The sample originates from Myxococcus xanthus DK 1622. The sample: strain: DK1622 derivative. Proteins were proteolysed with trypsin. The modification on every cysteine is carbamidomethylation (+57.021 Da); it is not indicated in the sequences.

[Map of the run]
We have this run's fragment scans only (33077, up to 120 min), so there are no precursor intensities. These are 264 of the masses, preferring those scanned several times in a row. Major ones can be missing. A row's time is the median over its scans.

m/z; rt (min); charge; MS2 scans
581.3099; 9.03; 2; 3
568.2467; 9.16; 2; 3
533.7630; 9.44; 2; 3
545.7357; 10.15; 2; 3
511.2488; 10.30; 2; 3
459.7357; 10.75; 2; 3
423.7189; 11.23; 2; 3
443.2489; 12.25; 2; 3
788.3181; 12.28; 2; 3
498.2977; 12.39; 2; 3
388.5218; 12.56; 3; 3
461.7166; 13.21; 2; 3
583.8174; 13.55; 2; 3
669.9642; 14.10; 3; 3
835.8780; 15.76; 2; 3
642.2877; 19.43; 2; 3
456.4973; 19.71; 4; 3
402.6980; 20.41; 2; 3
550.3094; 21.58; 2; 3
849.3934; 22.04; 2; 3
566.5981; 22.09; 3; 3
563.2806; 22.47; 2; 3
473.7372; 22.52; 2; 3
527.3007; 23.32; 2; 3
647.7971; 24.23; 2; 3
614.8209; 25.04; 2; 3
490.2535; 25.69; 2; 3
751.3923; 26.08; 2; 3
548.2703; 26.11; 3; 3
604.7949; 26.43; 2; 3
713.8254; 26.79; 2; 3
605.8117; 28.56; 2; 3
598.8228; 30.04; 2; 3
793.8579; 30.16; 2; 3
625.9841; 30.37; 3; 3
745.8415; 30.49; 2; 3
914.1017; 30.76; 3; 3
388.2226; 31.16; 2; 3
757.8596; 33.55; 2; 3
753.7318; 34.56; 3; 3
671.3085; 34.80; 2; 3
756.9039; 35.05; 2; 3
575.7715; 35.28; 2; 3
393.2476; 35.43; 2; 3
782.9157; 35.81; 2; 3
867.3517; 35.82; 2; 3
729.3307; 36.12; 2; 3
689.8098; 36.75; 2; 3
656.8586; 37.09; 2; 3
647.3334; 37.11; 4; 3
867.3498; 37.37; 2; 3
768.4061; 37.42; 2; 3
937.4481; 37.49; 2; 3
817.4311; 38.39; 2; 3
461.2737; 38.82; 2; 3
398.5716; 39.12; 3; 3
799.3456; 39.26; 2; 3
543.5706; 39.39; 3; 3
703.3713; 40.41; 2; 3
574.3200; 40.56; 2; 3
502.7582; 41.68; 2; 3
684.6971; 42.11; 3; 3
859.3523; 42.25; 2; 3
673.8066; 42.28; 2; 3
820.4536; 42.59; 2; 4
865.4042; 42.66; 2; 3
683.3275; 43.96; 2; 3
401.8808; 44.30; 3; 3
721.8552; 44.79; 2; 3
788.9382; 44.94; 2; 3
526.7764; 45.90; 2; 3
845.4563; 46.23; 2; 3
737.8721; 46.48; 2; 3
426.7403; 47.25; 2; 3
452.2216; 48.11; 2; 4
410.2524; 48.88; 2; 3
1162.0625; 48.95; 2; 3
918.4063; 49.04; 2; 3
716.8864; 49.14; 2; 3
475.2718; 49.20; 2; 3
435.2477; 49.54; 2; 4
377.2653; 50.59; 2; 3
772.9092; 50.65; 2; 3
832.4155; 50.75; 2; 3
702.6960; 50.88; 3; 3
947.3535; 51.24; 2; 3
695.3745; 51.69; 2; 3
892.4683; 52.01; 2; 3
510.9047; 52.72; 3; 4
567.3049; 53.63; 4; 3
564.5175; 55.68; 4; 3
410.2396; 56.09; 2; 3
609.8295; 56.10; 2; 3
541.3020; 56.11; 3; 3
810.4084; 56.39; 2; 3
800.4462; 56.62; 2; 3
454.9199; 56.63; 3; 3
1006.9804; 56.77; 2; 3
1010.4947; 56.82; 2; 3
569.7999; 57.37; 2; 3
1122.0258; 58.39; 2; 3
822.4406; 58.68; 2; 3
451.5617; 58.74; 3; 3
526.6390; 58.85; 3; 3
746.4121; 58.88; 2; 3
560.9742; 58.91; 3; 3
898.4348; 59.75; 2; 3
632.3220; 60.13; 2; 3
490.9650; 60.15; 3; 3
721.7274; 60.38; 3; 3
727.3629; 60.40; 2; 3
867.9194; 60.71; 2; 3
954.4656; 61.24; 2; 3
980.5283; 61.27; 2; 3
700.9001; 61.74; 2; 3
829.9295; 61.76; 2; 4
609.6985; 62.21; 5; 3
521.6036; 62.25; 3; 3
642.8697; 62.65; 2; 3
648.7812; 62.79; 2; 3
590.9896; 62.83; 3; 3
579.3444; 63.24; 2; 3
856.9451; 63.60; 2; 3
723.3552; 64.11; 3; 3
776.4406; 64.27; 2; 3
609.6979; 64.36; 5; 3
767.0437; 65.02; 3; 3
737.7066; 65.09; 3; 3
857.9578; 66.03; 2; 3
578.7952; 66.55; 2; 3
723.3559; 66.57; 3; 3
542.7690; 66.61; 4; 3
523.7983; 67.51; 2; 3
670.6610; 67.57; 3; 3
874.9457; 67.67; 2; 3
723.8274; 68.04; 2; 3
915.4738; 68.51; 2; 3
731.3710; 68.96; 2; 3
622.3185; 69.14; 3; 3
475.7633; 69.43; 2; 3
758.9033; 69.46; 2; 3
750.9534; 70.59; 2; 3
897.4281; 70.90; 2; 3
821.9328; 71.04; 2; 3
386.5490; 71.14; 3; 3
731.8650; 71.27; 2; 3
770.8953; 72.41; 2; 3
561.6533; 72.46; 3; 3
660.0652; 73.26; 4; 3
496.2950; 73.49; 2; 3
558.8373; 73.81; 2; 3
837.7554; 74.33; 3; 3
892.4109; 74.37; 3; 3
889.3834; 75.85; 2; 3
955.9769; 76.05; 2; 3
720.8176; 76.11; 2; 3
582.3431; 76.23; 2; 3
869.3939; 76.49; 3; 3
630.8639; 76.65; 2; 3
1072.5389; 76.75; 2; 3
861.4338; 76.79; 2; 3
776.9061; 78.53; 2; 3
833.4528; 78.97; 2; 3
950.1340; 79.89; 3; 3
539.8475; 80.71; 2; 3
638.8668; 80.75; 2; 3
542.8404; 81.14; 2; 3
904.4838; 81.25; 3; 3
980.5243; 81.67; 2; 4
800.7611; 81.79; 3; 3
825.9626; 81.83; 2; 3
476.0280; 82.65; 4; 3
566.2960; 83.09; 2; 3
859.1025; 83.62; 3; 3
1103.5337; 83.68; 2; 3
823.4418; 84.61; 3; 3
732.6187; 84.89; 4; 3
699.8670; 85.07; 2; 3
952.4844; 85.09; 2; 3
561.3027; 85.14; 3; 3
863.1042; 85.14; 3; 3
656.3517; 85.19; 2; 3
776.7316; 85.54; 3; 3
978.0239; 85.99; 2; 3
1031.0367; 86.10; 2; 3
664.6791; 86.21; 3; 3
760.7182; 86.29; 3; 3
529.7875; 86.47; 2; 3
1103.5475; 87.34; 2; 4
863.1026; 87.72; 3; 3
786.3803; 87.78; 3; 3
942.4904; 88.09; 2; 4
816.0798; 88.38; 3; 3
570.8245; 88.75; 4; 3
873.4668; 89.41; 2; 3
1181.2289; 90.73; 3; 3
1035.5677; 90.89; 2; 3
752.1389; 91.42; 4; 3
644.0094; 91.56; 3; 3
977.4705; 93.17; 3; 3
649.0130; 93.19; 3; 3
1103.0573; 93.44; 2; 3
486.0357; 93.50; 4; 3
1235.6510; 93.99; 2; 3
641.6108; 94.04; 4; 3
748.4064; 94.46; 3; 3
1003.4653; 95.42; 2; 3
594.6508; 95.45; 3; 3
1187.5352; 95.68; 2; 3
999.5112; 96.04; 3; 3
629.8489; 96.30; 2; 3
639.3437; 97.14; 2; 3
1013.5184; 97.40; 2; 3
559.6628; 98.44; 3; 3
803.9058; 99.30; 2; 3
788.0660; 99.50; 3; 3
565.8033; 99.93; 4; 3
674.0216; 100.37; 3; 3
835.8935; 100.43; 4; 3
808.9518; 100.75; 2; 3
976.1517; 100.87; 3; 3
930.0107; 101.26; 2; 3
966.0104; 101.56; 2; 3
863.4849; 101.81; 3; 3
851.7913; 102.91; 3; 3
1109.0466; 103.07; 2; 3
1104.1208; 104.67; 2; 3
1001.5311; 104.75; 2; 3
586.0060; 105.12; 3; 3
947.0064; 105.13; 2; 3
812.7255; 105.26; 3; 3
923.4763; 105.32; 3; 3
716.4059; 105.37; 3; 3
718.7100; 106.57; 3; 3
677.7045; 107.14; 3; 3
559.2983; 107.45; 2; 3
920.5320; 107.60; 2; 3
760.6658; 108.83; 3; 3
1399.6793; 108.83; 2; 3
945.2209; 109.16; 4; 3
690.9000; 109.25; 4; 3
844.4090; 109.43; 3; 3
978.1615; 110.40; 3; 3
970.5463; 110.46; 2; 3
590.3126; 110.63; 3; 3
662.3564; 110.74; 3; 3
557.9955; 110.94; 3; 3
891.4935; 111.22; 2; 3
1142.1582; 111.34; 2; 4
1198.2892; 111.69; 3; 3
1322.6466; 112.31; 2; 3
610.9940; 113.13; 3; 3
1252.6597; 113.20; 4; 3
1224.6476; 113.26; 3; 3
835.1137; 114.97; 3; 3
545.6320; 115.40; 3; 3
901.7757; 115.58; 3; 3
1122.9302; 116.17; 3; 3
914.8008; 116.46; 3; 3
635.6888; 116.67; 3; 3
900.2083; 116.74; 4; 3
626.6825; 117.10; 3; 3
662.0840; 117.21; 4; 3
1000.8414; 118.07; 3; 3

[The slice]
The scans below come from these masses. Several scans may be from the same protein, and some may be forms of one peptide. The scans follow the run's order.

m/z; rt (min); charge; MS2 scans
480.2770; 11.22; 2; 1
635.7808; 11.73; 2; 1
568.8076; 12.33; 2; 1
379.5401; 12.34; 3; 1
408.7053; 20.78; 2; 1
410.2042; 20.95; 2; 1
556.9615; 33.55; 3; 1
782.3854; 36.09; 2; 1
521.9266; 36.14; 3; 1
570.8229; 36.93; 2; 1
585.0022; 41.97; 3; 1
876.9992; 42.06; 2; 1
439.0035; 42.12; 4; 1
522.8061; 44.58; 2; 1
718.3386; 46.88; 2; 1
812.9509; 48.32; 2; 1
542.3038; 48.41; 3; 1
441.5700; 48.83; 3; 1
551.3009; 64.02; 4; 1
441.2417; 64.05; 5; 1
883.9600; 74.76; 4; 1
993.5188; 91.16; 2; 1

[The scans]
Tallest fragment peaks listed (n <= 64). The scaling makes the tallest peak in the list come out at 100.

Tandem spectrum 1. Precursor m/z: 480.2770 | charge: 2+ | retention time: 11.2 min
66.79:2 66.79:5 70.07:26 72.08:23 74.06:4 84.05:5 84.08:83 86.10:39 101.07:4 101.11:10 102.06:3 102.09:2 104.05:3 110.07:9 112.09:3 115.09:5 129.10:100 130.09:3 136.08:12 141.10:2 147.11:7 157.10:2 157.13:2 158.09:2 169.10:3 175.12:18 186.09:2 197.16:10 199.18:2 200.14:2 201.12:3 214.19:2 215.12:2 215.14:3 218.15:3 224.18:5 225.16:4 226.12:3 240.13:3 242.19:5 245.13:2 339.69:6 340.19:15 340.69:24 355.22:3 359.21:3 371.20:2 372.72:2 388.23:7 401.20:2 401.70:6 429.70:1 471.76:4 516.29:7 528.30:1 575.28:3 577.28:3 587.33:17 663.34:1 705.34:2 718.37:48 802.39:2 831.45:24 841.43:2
Fragment annotation:
- 84.08: imm K-NH3
- 718.37: y7
- 86.10: imm L/I
- 831.45: y8
- 72.08: imm V
- 175.12: y1
- 587.33: y6
- 101.11: a1
- 516.29: y5
- 388.23: y4
- 224.18: b2-H2O
- 242.19: b2
- 84.05: imm Q-NH3
- 471.76: prec-NH3++
- 101.07: imm Q
- 225.16: b2-NH3
- 112.09: imm R-NH3
- 104.05: imm M
- 355.22: b3-H2O
- 158.09: y1-NH3
- 214.19: a2
- 371.20: y4-NH3
Proposed peptides:
1. KLMAQGGVR | 99%
Source protein: Tyrosine--tRNA ligase (tyrS, Q1D838)

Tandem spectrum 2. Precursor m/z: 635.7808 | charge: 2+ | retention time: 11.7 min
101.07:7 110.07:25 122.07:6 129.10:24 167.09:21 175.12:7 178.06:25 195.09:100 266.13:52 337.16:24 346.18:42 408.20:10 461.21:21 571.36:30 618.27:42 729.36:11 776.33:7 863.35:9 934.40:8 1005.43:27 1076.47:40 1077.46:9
Fragment annotation:
- 195.09: b2
- 266.13: b3
- 346.18: y3
- 1076.47: y10
- 1005.43: y9
- 110.07: imm H
- 337.16: b4
- 461.21: y4
- 167.09: a2
- 408.20: b5
- 863.35: y7
- 934.40: y8
- 776.33: y6
- 175.12: y1
Proposed peptides:
1. GHAAASWEDGNR | 99%
Source protein: TonB-dependent receptor (MXAN_0518, Q1DEY6)

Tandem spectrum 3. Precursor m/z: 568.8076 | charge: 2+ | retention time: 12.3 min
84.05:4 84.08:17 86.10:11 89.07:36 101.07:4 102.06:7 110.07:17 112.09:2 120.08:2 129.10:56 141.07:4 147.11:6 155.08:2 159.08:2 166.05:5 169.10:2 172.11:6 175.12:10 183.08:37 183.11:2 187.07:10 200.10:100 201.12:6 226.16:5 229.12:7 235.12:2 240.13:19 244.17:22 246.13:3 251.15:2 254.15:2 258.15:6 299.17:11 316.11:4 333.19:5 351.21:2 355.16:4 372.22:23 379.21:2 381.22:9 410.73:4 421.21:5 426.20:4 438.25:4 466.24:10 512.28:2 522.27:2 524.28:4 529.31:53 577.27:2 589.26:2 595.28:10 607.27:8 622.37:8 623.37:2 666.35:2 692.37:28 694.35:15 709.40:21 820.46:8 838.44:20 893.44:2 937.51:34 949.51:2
Fragment annotation:
- 200.10: b2
- 129.10: y1-H2O
- 183.08: b2-NH3
- 937.51: y9
- 692.37: y7-NH3
- 244.17: y2
- 709.40: y7
- 838.44: y8
- 110.07: imm H
- 84.08: imm K-NH3
- 299.17: b3
- 86.10: imm L/I
- 381.22: y3
- 622.37: y6
- 102.06: imm E
- 229.12: internal VE
- 172.11: a2
- 201.12: internal VE-CO
- 147.11: y1
- 226.16: y2-H2O
- 84.05: imm E-H2O
- 101.07: imm Q
- 524.28: y10-H2O++
- 235.12: internal HP
- 379.21: internal GALH
- 251.15: internal LH
- 893.44: b9
Proposed peptides:
1. AQVESGALHPK | 99%
Source protein: Tyrosine--tRNA ligase (tyrS, Q1D838)
Likely co-fragmented peptide: ADEKYPVGTR, 2+, precursor 568.29. Ions: y1 175.12, b2 187.07, b3 316.11, y3 333.19, y5 529.31, b5 607.27, y8 949.51

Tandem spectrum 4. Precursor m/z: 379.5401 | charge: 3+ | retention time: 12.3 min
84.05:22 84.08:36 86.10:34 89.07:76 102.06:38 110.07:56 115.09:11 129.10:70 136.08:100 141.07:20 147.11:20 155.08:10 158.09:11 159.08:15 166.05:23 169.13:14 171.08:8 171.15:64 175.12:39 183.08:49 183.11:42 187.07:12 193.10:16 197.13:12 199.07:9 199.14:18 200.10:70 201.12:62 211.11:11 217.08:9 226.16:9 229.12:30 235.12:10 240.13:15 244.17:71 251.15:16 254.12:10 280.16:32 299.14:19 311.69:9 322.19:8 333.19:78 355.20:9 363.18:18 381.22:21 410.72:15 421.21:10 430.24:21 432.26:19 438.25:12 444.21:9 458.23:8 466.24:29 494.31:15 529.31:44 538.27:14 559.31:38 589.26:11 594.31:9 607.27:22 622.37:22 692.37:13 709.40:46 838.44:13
Same neutral mass as scan 3, at another charge and at about the same time. The peaks in common include that scan's b2, y1, y2, y3, y6, y7 and y8.
Fragment annotation:
- 244.17: y2
- 129.10: y1-H2O
- 200.10: b2
- 110.07: imm H
- 183.08: b2-NH3
- 709.40: y7
- 102.06: imm E
- 84.08: imm K-NH3
- 86.10: imm L/I
- 622.37: y6
- 84.05: imm E-H2O
- 381.22: y3
- 147.11: y1
- 494.31: y4
- 410.72: y8-H2O++
- 838.44: y8
- 692.37: y7-NH3
- 311.69: y6++
- 226.16: y2-H2O
- 355.20: y7++
- 322.19: internal ALH
Proposed peptides:
1. AQVESGALHPK | 99%
Source protein: Tyrosine--tRNA ligase (tyrS, Q1D838)
Likely co-fragmented peptide: ADEKYPVGTR, 3+, precursor 379.20. Ions: y1 175.12, b2 187.07, y3 333.19, y4 432.26, b4 444.21, y5 529.31, b5 607.27

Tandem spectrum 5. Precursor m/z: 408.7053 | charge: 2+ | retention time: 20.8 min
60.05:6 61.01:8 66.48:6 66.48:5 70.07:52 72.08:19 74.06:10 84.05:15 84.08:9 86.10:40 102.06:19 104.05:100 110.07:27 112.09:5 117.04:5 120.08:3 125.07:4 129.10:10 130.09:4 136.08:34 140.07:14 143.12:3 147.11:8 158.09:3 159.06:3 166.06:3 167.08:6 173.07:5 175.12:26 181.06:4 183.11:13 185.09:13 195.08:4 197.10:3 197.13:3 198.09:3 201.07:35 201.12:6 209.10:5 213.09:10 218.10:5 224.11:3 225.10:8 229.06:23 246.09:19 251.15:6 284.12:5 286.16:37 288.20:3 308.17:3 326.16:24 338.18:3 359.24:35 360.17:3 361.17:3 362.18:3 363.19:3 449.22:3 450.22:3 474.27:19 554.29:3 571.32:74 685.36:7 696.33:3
Fragment annotation:
- 104.05: imm M
- 571.32: y5
- 70.07: imm P
- 86.10: imm L/I
- 286.16: y5++
- 359.24: y3
- 175.12: y1
- 229.06: b2-NH3
- 474.27: y4
- 246.09: b2
- 185.09: internal PD-CO
- 213.09: internal PD
- 685.36: y6
- 284.12: internal PDA
- 218.10: a2
- 112.09: imm R-NH3
- 554.29: y5-NH3
- 158.09: y1-NH3
- 288.20: y2
Proposed peptides:
1. MNPDALR | 99%
Source protein: Tyrosine--tRNA ligase (tyrS, Q1D838)

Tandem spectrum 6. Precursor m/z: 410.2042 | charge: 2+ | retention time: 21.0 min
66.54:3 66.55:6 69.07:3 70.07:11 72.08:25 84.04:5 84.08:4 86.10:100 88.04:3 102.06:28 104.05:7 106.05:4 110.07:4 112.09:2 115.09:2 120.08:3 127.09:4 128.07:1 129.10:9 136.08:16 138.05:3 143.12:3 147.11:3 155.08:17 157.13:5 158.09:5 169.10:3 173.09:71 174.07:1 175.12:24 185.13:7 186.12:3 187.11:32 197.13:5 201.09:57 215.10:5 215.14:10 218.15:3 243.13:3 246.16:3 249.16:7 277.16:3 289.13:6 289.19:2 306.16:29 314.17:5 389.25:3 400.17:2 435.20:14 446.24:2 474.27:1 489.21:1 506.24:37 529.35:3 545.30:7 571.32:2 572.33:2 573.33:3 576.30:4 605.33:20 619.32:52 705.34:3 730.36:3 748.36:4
Fragment annotation:
- 86.10: imm L/I
- 173.09: a2
- 201.09: b2
- 619.32: y5
- 506.24: y4
- 306.16: y2
- 102.06: imm E
- 175.12: y1
- 435.20: y3
- 215.14: internal EL-CO
- 104.05: imm M
- 185.13: internal LA
- 289.13: y2-NH3
- 314.17: b3
- 158.09: y1-NH3
- 84.04: imm E-H2O
- 157.13: internal LA-CO
- 748.36: y6
- 730.36: y6-H2O
- 243.13: internal EL
- 112.09: imm R-NH3
- 489.21: y4-NH3
Proposed peptides:
1. AELAEMR | 99%
Source protein: Tyrosine--tRNA ligase (tyrS, Q1D838)

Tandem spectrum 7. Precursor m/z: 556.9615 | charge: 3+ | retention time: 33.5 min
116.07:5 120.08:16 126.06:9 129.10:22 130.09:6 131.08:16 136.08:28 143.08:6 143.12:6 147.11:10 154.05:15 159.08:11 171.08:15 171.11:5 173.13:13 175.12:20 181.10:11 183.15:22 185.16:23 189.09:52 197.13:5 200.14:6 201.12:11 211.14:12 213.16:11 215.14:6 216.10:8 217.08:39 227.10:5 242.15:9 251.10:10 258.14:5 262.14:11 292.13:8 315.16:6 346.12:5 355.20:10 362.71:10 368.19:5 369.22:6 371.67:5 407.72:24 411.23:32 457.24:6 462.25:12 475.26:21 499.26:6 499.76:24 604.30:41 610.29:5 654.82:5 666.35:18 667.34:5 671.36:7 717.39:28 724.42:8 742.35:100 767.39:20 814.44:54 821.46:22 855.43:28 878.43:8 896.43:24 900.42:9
Fragment annotation:
- 742.35: b7
- 814.44: y7
- 604.30: y5
- 717.39: y6
- 855.43: b8
- 407.72: y7++
- 475.26: y4
- 175.12: y1
- 120.08: b2-NH3++
- 499.26: b4
- 610.29: b6-NH3
- 371.67: b7++
Proposed peptides:
1. VRQDAGDLPLETQAR | 99%
Source protein: TonB-dependent receptor (MXAN_0518, Q1DEY6)
Likely co-fragmented peptide: SEETGFSLDK, 2+, precursor 556.76. Ions: y1 147.11, b2 217.08, y2 262.14, b3 346.12, y4 462.25, y6 666.35, y7 767.39, y8 896.43

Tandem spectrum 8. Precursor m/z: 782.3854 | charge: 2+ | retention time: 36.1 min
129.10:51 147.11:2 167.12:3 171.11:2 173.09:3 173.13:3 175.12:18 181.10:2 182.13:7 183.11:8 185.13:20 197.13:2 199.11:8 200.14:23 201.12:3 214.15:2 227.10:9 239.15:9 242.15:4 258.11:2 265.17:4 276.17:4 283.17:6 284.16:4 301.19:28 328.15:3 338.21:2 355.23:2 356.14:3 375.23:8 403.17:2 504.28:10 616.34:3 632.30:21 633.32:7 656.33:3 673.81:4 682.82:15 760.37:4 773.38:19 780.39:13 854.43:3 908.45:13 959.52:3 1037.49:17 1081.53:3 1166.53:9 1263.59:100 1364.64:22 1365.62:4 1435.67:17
Fragment annotation:
- 1263.59: y10
- 301.19: b3
- 200.14: b2
- 1364.64: y11
- 632.30: y10++
- 773.38: prec-H2O++
- 175.12: y1
- 1435.67: y12
- 1037.49: y8
- 682.82: y11++
- 908.45: y7
- 780.39: y6
- 504.28: y4
- 1166.53: y9
- 227.10: internal PE
- 183.11: b2-NH3
- 375.23: y3
- 199.11: internal TP
- 182.13: b2-H2O
- 633.32: y5
- 283.17: b3-H2O
- 284.16: b3-NH3
- 673.81: y11-H2O++
- 276.17: y2
- 356.14: internal PEE
- 173.13: internal VT-CO
- 173.09: internal AT
- 656.33: b6
- 328.15: internal TPE
- 201.12: internal VT
- 258.11: internal EQ
- 171.11: internal TP-CO
- 181.10: internal TP-H2O
Proposed peptides:
1. KATPEEQFEEVTR | 99%
Source protein: Tyrosine--tRNA ligase (tyrS, Q1D838)

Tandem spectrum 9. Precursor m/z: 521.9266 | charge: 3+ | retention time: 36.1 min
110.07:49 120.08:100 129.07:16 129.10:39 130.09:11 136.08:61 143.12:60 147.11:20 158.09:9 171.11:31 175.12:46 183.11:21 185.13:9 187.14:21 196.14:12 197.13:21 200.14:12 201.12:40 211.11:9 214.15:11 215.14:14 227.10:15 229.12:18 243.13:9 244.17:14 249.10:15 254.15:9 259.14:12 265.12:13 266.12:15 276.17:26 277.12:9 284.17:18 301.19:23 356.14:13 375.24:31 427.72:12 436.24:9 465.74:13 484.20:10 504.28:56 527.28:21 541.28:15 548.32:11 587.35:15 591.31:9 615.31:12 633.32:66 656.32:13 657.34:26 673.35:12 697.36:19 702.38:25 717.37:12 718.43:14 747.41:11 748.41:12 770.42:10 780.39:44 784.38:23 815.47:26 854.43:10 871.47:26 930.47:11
The same neutral mass as scan 8, at another charge and at about the same time. The peaks in common include that scan's b3, b6, y1, y2, y3, y4, y5 and y6.
Fragment annotation:
- 120.08: imm F
- 633.32: y5
- 504.28: y4
- 175.12: y1
- 780.39: y6
- 375.24: y3
- 276.17: y2
- 784.38: b7
- 301.19: b3
- 527.28: b5
- 183.11: b2-NH3
- 356.14: internal PEE
- 656.32: b6
- 615.31: y5-H2O
- 259.14: y2-NH3
- 200.14: b2
- 484.20: internal PEEQ
- 158.09: y1-NH3
Proposed peptides:
1. KATPEEQFEEVTR | 99%
Source protein: Tyrosine--tRNA ligase (tyrS, Q1D838)

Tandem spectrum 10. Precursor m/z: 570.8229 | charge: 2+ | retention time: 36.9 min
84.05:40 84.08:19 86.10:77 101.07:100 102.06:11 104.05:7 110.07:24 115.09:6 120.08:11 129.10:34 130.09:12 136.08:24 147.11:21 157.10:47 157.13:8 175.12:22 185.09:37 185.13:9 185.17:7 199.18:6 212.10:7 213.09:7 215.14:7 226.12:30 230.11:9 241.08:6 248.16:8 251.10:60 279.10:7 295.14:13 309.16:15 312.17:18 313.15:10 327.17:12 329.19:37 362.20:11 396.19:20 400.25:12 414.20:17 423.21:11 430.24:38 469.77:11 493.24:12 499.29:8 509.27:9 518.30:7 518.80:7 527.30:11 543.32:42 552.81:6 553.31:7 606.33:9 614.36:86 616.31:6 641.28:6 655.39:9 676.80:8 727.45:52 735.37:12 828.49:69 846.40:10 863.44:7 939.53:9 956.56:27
Fragment annotation:
- 101.07: imm Q
- 614.36: y6
- 86.10: imm L/I
- 828.49: y8
- 727.45: y7
- 157.10: a2
- 543.32: y5
- 84.05: imm Q-NH3
- 430.24: y4
- 185.09: b2
- 329.19: y3
- 226.12: internal PQ
- 956.56: y9
- 175.12: y1
- 396.19: b4-H2O
- 312.17: y3-NH3
- 414.20: b4
- 309.16: internal PQT-H2O
- 295.14: b3-H2O
- 327.17: internal PQT
- 469.77: y9-H2O++
- 527.30: y10++
- 313.15: b3
- 939.53: y9-NH3
- 509.27: b5-H2O
- 230.11: internal QT
- 185.13: internal LA
- 157.13: internal LA-CO
- 212.10: internal QT-H2O
- 215.14: internal TL
- 518.80: y10-NH3++
- 518.30: y10-H2O++
Proposed peptides:
1. SPQTLALTPGR | 99%
Source protein: TonB-dependent receptor (MXAN_0518, Q1DEY6)
Likely co-fragmented peptide: DYQELMNTK, 2+, precursor 571.26. Ions: y1 147.11, y2 248.16, b2 279.10, y3 362.20, y4 493.24, y5 606.33, y6 735.37

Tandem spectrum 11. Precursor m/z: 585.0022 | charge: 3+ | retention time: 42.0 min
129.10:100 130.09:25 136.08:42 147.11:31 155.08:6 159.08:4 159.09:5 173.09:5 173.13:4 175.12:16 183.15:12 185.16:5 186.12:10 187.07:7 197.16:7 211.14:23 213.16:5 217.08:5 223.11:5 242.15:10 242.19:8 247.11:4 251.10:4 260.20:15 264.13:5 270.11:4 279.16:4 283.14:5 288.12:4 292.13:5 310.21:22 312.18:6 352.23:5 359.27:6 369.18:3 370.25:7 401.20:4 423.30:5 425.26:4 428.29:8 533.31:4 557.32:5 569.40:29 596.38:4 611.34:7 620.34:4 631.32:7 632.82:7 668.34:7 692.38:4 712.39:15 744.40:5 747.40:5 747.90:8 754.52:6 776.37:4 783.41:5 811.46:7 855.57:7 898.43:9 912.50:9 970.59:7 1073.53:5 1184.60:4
Fragment annotation:
- 129.10: y1-H2O
- 136.08: imm Y
- 147.11: y1
- 569.40: y5
- 130.09: y1-NH3
- 310.21: internal PLV
- 260.20: y2
- 898.43: b7
- 428.29: y8++
- 747.90: y13-NH3++
- 242.19: b2
- 370.25: b3
- 855.57: y8
- 970.59: y9
- 754.52: y7
- 359.27: y3
- 423.30: internal PLVI
- 352.23: b3-H2O
- 747.40: b13++
- 783.41: b6
- 620.34: b5
- 533.31: b4
- 692.38: y12++
- 1184.60: b10
Proposed peptides:
1. KLQYSYDTGKPLVIK | 99%
Source protein: Tyrosine--tRNA ligase (tyrS, Q1D838)

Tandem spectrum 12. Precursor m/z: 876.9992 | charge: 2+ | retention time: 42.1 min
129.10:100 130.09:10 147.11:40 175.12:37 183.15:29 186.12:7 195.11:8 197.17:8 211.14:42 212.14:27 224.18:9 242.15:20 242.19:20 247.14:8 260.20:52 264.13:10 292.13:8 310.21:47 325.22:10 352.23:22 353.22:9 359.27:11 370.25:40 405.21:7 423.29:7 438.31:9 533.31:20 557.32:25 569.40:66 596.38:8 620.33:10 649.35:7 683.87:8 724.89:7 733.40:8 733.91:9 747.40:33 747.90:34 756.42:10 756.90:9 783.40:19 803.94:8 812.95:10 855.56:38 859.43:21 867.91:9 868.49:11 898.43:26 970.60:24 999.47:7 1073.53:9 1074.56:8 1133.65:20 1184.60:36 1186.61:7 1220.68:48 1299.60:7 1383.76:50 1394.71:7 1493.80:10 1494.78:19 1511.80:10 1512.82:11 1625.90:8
Same neutral mass as scan 11, at another charge and at about the same time. The peaks in common include scan 11's b10, b13++, y1, y2, y3, y5, y8 and y9.
Fragment annotation:
- 129.10: y1-H2O
- 569.40: y5
- 260.20: y2
- 1383.76: y12
- 1220.68: y11
- 310.21: internal PLV
- 211.14: internal PL
- 147.11: y1
- 370.25: b3
- 855.56: y8
- 1184.60: b10
- 747.90: y13-NH3++
- 747.40: b13++
- 183.15: internal PL-CO
- 898.43: b7
- 970.60: y9
- 352.23: b3-H2O
- 1133.65: y10
- 242.15: internal LQ
- 533.31: b4
- 242.19: b2
- 1494.78: y13-NH3
- 783.40: b6
- 359.27: y3
- 868.49: prec-NH3++
- 812.95: y14++
- 130.09: y1-NH3
- 264.13: internal QY-CO
- 620.33: b5
- 1493.80: b13
- 756.42: y13++
- 1511.80: y13
- 224.18: b2-H2O
- 438.31: internal KPLV
- 353.22: b3-NH3
- 292.13: internal QY
- 803.94: b14++
- 683.87: y12-NH3++
- 999.47: b8
- 405.21: internal LQY
- 423.29: internal PLVI
- 186.12: internal GK
- 1394.71: b12
Proposed peptides:
1. KLQYSYDTGKPLVIK | 99%
Source protein: Tyrosine--tRNA ligase (tyrS, Q1D838)

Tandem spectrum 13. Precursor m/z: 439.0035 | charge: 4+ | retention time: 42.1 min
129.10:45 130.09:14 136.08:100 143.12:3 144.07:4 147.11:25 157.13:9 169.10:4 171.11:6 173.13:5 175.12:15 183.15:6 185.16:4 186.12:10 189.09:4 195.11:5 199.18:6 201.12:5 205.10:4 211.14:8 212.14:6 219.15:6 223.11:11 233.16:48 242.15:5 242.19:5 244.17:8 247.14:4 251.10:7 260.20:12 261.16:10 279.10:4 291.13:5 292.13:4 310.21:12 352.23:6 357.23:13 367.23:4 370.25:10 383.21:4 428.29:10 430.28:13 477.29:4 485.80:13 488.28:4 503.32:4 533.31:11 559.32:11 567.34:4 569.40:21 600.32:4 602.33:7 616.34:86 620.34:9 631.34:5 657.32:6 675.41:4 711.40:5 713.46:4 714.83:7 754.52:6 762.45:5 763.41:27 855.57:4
The same neutral mass as scan 11, in a different charge state and at about the same time. The peaks in common include that scan's b4, b5, y1, y2, y5, y7, y8 and y8++.
Fragment annotation:
- 136.08: imm Y
- 129.10: y1-H2O
- 147.11: y1
- 569.40: y5
- 130.09: y1-NH3
- 485.80: y9++
- 310.21: internal PLV
- 260.20: y2
- 533.31: b4
- 428.29: y8++
- 370.25: b3
- 620.34: b5
- 602.33: b5-H2O
- 754.52: y7
- 352.23: b3-H2O
- 242.19: b2
- 567.34: y10++
- 855.57: y8
Proposed peptides:
1. KLQYSYDTGKPLVIK | 99%
Source protein: Tyrosine--tRNA ligase (tyrS, Q1D838)
Likely co-fragmented peptide: LFGEAIAR, 2+, precursor 438.75. Ions: y1 175.12, b2 261.16, y4 430.28, y5 559.32, y6 616.34, b6 631.34, y7 763.41

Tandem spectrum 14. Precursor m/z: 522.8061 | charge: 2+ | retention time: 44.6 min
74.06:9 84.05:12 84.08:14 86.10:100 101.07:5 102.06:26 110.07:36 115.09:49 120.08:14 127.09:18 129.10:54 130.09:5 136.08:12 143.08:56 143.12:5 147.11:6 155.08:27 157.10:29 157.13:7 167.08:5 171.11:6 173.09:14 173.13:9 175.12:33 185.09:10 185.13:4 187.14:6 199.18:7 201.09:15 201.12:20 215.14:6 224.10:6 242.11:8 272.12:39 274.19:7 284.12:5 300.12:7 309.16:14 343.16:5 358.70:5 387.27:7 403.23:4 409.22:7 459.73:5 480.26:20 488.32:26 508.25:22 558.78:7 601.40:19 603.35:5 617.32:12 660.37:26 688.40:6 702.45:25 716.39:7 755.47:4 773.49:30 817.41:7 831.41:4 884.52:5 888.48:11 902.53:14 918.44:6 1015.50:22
Fragment annotation:
- 86.10: imm L/I
- 143.08: b2
- 115.09: a2
- 272.12: b3
- 175.12: y1
- 773.49: y7
- 155.08: internal AT-H2O
- 102.06: imm E
- 488.32: y4
- 702.45: y6
- 601.40: y5
- 201.09: internal AE
- 173.09: internal AT
- 902.53: y8
- 84.05: imm E-H2O
- 74.06: imm T
- 274.19: y2
- 387.27: y3
- 215.14: internal TL
- 187.14: internal TL-CO
- 884.52: y8-H2O
- 343.16: b4
- 755.47: y7-H2O
Proposed peptides:
1. AAEATLTLVR | 99%
Source protein: TonB-dependent receptor (MXAN_0518, Q1DEY6)
Likely co-fragmented peptide: GVDLGTVVER, 2+, precursor 522.79. Ions: b2 157.10, y3 403.23, y5 603.35, y6 660.37, y8 888.48

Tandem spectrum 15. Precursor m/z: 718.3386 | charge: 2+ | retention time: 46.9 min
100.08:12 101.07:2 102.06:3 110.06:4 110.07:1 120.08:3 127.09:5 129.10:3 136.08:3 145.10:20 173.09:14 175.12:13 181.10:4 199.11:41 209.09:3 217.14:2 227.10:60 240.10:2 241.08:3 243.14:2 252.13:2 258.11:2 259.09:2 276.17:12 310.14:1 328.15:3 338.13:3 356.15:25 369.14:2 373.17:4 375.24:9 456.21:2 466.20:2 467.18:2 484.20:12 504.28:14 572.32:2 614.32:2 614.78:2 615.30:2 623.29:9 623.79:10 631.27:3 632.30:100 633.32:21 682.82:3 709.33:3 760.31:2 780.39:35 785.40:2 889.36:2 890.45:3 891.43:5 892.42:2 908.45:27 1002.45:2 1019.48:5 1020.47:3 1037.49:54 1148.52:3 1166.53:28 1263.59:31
Relative to scan 8, this peptide measures about 128.09 Da lighter. Shared peaks include scan 8's y5, y6, y7, y8, y9, y10, y10++ and y11++. Moved by the same mass: scan 8's b3 to 173.09 (b2 here).
Fragment annotation:
- 632.30: y10++
- 227.10: internal PE
- 1037.49: y8
- 199.11: internal TP
- 780.39: y6
- 1263.59: y10
- 1166.53: y9
- 908.45: y7
- 356.15: internal PEE
- 633.32: y5
- 145.10: a2
- 173.09: b2
- 504.28: y4
- 175.12: y1
- 484.20: internal PEEQ
- 276.17: y2
- 623.79: y10-NH3++
- 375.24: y3
- 623.29: y10-H2O++
- 1019.48: y8-H2O
- 891.43: y7-NH3
- 181.10: internal TP-H2O
- 682.82: y11++
- 209.09: internal PE-H2O
- 709.33: prec-H2O++
- 890.45: y7-H2O
- 1020.47: y8-NH3
- 1148.52: y9-H2O
- 338.13: internal PEE-H2O
- 120.08: imm F
- 328.15: internal TPE
- 631.27: internal PEEQF
- 241.08: internal EE-H2O
- 102.06: imm E
- 252.13: b3-H2O
- 259.09: internal EE
- 258.11: internal EQ
- 240.10: internal EQ-H2O
- 101.07: imm Q
- 760.31: internal PEEQFE
- 310.14: internal TPE-H2O
Proposed peptides:
1. ATPEEQFEEVTR | 99%
Source protein: Tyrosine--tRNA ligase (tyrS, Q1D838)

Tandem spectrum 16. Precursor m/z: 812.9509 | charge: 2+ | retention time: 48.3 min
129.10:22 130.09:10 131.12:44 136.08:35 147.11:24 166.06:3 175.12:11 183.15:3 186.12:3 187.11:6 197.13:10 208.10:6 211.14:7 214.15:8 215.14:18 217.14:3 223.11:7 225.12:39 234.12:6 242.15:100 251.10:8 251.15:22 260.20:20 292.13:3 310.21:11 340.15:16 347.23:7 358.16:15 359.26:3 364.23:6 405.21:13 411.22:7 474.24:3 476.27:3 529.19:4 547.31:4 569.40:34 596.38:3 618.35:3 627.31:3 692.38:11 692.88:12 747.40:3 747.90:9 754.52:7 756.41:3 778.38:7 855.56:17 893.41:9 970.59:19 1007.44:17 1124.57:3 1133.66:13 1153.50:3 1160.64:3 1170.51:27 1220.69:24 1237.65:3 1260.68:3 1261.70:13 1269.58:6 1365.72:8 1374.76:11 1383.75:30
Compared with scan 12, the neutral mass is about 128.10 Da lighter. Recurring here: that scan's y3, y5, y8, y9, y10, y11, y12 and y13++. Moved by the same mass: scan 12's b3 to 242.15 (b2 here), b4 to 405.21 (b3 here), b13 to 1365.72 (b12 here).
Fragment annotation:
- 242.15: b2
- 225.12: b2-NH3
- 136.08: imm Y
- 569.40: y5
- 1383.75: y12
- 1220.69: y11
- 147.11: y1
- 129.10: y1-H2O
- 260.20: y2
- 970.59: y9
- 855.56: y8
- 1133.66: y10
- 405.21: b3
- 692.88: y12++ iso1
- 310.21: internal PLV
- 692.38: y12++
- 130.09: y1-NH3
- 747.90: y13-NH3++
- 214.15: a2
- 1365.72: b12
- 251.10: internal YS
- 754.52: y7
- 223.11: internal YS-CO
- 211.14: internal PL
- 529.19: internal YSYD
- 474.24: b4-H2O
- 756.41: y13++
- 359.26: y3
- 186.12: internal GK
- 183.15: internal PL-CO
- 747.40: y13-H2O++
- 292.13: internal QY
Proposed peptides:
1. LQYSYDTGKPLVIK | 99%
Source protein: Tyrosine--tRNA ligase (tyrS, Q1D838)
Likely co-fragmented peptide: ELDVYNDCAAESLK, 2+, precursor 813.87. Ions: y3 347.23, b3 358.16, y4 476.27, y5 547.31, y6 618.35, y7 778.38, y9 1007.44, y10 1170.51, y11 1269.58

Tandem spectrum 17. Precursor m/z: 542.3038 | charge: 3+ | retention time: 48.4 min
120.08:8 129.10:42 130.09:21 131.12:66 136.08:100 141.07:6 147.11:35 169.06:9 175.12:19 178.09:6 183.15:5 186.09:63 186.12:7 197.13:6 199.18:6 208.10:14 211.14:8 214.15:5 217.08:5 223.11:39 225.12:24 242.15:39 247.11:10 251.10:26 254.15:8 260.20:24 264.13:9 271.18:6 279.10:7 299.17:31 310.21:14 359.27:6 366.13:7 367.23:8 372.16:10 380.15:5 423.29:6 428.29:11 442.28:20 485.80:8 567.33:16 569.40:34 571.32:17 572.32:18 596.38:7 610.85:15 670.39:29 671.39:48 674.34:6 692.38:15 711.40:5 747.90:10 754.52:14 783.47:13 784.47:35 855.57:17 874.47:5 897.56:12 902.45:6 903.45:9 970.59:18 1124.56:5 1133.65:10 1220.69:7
The same neutral mass as scan 16, at another charge and at about the same time. The peaks in common include scan 16's y3, y5, y7, y8, y9, y10, y11 and y12++.
Fragment annotation:
- 136.08: imm Y
- 129.10: y1-H2O
- 242.15: b2
- 147.11: y1
- 569.40: y5
- 225.12: b2-NH3
- 260.20: y2
- 130.09: y1-NH3
- 970.59: y9
- 855.57: y8
- 567.33: y10++
- 692.38: y12++
- 610.85: y11++
- 754.52: y7
- 310.21: internal PLV
- 428.29: y8++
- 747.90: y13-NH3++
- 1133.65: y10
- 485.80: y9++
- 1220.69: y11
- 366.13: internal SYD
- 359.27: y3
- 423.29: internal PLVI
- 380.15: internal YDT
- 214.15: a2
Proposed peptides:
1. LQYSYDTGKPLVIK | 99%
Source protein: Tyrosine--tRNA ligase (tyrS, Q1D838)

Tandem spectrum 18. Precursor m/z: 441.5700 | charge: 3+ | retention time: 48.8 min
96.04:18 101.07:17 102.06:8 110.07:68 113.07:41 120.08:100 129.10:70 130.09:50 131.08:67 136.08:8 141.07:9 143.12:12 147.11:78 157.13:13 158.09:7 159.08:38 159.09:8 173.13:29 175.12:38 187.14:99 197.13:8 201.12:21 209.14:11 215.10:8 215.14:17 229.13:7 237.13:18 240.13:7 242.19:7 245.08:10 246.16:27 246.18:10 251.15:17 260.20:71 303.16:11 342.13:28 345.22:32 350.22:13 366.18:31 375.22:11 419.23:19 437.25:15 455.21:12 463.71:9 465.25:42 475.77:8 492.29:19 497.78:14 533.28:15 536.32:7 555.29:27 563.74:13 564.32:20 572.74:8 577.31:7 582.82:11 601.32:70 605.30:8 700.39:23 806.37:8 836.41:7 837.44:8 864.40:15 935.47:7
Fragment annotation:
- 147.11: y1
- 260.20: y2
- 601.32: y5
- 129.10: y1-H2O
- 110.07: imm H
- 131.08: a2
- 130.09: y1-NH3
- 465.25: internal VDLH
- 159.08: b2
- 366.18: internal DLH
- 342.13: internal PED
- 700.39: y6
- 419.23: y7++
- 533.28: y9++
- 350.22: internal LHV
- 455.21: internal PEDL
- 303.16: b6-H2O++
- 582.82: y10++
- 375.22: y3
- 141.07: b2-H2O
- 605.30: b6-H2O
- 102.06: imm E
- 475.77: y8++
- 837.44: y7
- 242.19: y2-H2O
- 240.13: b3-H2O
Proposed peptides:
1. GTVDLHVPEDLK | 99%
Source protein: Tyrosine--tRNA ligase (tyrS, Q1D838)

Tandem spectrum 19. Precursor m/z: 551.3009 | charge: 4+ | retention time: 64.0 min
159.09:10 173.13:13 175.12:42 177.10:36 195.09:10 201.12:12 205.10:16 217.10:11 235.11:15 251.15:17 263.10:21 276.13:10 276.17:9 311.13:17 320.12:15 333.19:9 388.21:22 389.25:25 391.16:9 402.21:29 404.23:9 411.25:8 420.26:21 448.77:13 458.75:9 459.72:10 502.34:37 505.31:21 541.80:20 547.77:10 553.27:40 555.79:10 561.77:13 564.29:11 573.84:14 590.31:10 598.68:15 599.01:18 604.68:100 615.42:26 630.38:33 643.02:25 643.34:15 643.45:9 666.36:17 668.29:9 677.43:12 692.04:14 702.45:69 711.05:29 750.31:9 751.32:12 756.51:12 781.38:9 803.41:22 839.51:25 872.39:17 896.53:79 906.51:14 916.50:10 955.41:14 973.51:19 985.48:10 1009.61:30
Fragment annotation:
- 604.68: y16+++
- 896.53: y8
- 702.45: y6
- 175.12: y1
- 553.27: internal PSRPD
- 502.34: y4
- 177.10: internal GF-CO
- 630.38: y11++
- 1009.61: y9
- 711.05: y19+++
- 615.42: y5
- 839.51: y7
- 389.25: y3
- 505.31: y9++
- 420.26: y7++
- 263.10: internal FD
- 251.15: internal LH
- 666.36: internal PSRPDL
- 205.10: internal GF
- 235.11: internal FD-CO
- 320.12: internal GFD
- 906.51: y16++
- 692.04: y18+++
- 573.84: y10++
- 173.13: internal SL-CO
- 448.77: y8++
- 201.12: internal SL
- 276.13: b3
- 195.09: internal GH
- 276.17: y2
- 391.16: b4
- 411.25: y7-H2O++
Proposed peptides:
1. AGFDPSRPDLHLGHSLLLTR | 99%
Source protein: Tyrosine--tRNA ligase (tyrS, Q1D838)

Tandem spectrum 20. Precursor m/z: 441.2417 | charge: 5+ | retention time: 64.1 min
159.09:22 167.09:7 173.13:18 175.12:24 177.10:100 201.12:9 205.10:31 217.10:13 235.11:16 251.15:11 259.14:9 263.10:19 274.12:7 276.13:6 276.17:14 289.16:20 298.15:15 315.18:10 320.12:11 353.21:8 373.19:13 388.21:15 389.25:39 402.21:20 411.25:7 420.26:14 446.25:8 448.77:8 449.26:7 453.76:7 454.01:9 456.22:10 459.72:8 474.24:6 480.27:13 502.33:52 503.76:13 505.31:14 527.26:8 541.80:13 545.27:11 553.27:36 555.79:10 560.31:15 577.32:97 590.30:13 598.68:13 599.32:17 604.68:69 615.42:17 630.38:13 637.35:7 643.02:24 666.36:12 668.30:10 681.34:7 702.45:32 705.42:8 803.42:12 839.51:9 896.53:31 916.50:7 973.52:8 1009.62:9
Same neutral mass as scan 19, in a different charge state and at about the same time. Recurring here: that scan's y7, y7++, y8, y8++, y9, y9++, y11++ and y16+++.
Fragment annotation:
- 604.68: y16+++
- 502.33: y4
- 389.25: y3
- 553.27: internal PSRPD
- 702.45: y6
- 896.53: y8
- 175.12: y1
- 615.42: y5
- 420.26: y7++
- 276.17: y2
- 505.31: y9++
- 630.38: y11++
- 666.36: internal PSRPDL
- 320.12: internal GFD
- 456.22: internal DPSR
- 839.51: y7
- 259.14: y2-NH3
- 1009.62: y9
- 448.77: y8++
- 411.25: y7-H2O++
- 276.13: b3
Proposed peptides:
1. AGFDPSRPDLHLGHSLLLTR | 99%
Source protein: Tyrosine--tRNA ligase (tyrS, Q1D838)
Likely co-fragmented peptide: APFQTVLDWKPPHAR, 4+, precursor 441.49. Ions: y4 480.27, b5 545.27, y5 577.32, y6 705.42

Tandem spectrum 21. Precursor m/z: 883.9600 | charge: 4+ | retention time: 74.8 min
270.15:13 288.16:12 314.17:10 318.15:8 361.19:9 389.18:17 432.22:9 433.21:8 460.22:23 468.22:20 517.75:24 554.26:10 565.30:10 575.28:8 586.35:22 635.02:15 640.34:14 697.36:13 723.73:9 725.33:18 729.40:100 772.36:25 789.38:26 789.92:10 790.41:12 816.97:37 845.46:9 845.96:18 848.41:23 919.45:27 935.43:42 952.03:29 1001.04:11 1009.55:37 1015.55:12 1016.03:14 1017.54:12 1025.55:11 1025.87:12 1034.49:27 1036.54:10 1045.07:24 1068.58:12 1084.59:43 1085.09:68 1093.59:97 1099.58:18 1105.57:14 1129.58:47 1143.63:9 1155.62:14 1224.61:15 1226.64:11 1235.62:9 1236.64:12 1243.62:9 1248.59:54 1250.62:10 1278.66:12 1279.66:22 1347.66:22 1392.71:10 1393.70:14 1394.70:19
Fragment annotation:
- 729.40: y21+++
- 1093.59: y21++
- 1085.09: y21-NH3++
- 1248.59: b12
- 1084.59: y21-H2O++
- 935.43: b9
- 1009.55: y19++
- 816.97: y15++
- 952.03: y18++
- 1034.49: b10
- 772.36: b8
- 1045.07: y20++
- 460.22: b5
- 586.35: y5
- 1347.66: b13
- 389.18: b4
- 635.02: y18+++
- 1001.04: y19-NH3++
- 554.26: internal PADGNV
- 314.17: internal VVD
- 361.19: a4
- 432.22: a5
- 575.28: internal PSQYV
- 318.15: internal PGY
Proposed peptides:
1. APGYAPSQYVVDVPADGNVPVAVALRPQDRPTGR | 90%
Source protein: TonB-dependent receptor (MXAN_0518, Q1DEY6)

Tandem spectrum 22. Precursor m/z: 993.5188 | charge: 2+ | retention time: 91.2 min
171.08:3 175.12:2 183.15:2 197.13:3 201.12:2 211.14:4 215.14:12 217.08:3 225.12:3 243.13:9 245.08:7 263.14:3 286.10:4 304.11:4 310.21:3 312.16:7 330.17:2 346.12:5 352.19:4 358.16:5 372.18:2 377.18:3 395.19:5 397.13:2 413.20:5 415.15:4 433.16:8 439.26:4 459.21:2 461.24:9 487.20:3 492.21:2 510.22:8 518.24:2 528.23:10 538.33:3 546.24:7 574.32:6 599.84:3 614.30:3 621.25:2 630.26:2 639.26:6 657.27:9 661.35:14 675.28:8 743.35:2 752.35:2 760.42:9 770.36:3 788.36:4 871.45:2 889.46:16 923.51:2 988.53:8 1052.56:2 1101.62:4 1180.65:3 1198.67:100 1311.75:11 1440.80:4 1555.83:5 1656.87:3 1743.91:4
Fragment annotation:
- 1198.67: y12
- 889.46: y9
- 661.35: y7
- 215.14: a2
- 1311.75: y13
- 528.23: b5-H2O
- 461.24: y5
- 243.13: b2
- 760.42: y8
- 657.27: b6-H2O
- 675.28: b6
- 988.53: y10
- 433.16: internal STDE
- 312.16: b3-H2O
- 245.08: internal DE
- 546.24: b5
- 574.32: y6
- 346.12: internal TDE
- 358.16: internal DEL
- 1555.83: y15
- 413.20: b4-H2O
- 1440.80: y14
- 286.10: internal STD-H2O
- 439.26: internal PLVE
- 304.11: internal STD
- 1101.62: y11
- 1743.91: y17
- 788.36: b7
- 211.14: internal LP
- 225.12: b2-H2O
- 1180.65: y12-H2O
- 538.33: internal PLVEV
- 770.36: b7-H2O
- 599.84: y12++
- 1656.87: y16
- 217.08: internal TD
- 310.21: internal PLV
- 459.21: internal TDEL
- 330.17: b3
- 183.15: internal LP-CO
- 871.45: y9-H2O
- 201.12: internal LS
Proposed peptides:
1. ELSTDELPLVEVSLGGAEK | 99%
Source protein: Tyrosine--tRNA ligase (tyrS, Q1D838)

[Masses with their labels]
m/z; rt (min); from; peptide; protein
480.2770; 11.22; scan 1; KLMAQGGVR; tyrS
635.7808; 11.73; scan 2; GHAAASWEDGNR; TonB-dependent receptor (Q1DEY6)
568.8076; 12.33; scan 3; AQVESGALHPK; tyrS
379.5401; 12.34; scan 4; AQVESGALHPK; tyrS
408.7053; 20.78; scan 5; MNPDALR; tyrS
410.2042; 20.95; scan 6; AELAEMR; tyrS
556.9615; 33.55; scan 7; VRQDAGDLPLETQAR; TonB-dependent receptor (Q1DEY6)
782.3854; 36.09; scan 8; KATPEEQFEEVTR; tyrS
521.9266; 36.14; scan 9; KATPEEQFEEVTR; tyrS
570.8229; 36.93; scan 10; SPQTLALTPGR; TonB-dependent receptor (Q1DEY6)
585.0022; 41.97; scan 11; KLQYSYDTGKPLVIK; tyrS
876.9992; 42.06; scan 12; KLQYSYDTGKPLVIK; tyrS
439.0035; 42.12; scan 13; KLQYSYDTGKPLVIK; tyrS
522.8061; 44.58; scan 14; AAEATLTLVR; TonB-dependent receptor (Q1DEY6)
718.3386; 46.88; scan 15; ATPEEQFEEVTR; tyrS
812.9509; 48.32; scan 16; LQYSYDTGKPLVIK; tyrS
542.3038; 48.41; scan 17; LQYSYDTGKPLVIK; tyrS
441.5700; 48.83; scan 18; GTVDLHVPEDLK; tyrS
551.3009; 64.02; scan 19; AGFDPSRPDLHLGHSLLLTR; tyrS
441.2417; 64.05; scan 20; AGFDPSRPDLHLGHSLLLTR; tyrS
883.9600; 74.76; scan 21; APGYAPSQYVVDVPADGNVPVAVALRPQDRPTGR; TonB-dependent receptor (Q1DEY6)
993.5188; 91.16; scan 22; ELSTDELPLVEVSLGGAEK; tyrS

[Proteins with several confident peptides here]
- Scans 1, 3, 4, 5, 6, 8, 9, 11, 12, 13, 15, 16, 17, 18, 19, 20 and 22: 11 peptides of Tyrosine--tRNA ligase (tyrS, Q1D838). These scans cover residues 1-32, 34-68, 288-305, 340-358 and 379-387 of its 420 residues.
- Scans 2, 7, 10, 14 and 21: 5 peptides of TonB-dependent receptor (MXAN_0518, Q1DEY6). These scans cover residues 153-163, 175-184, 241-274, 494-505 and 663-677 of its 958 residues.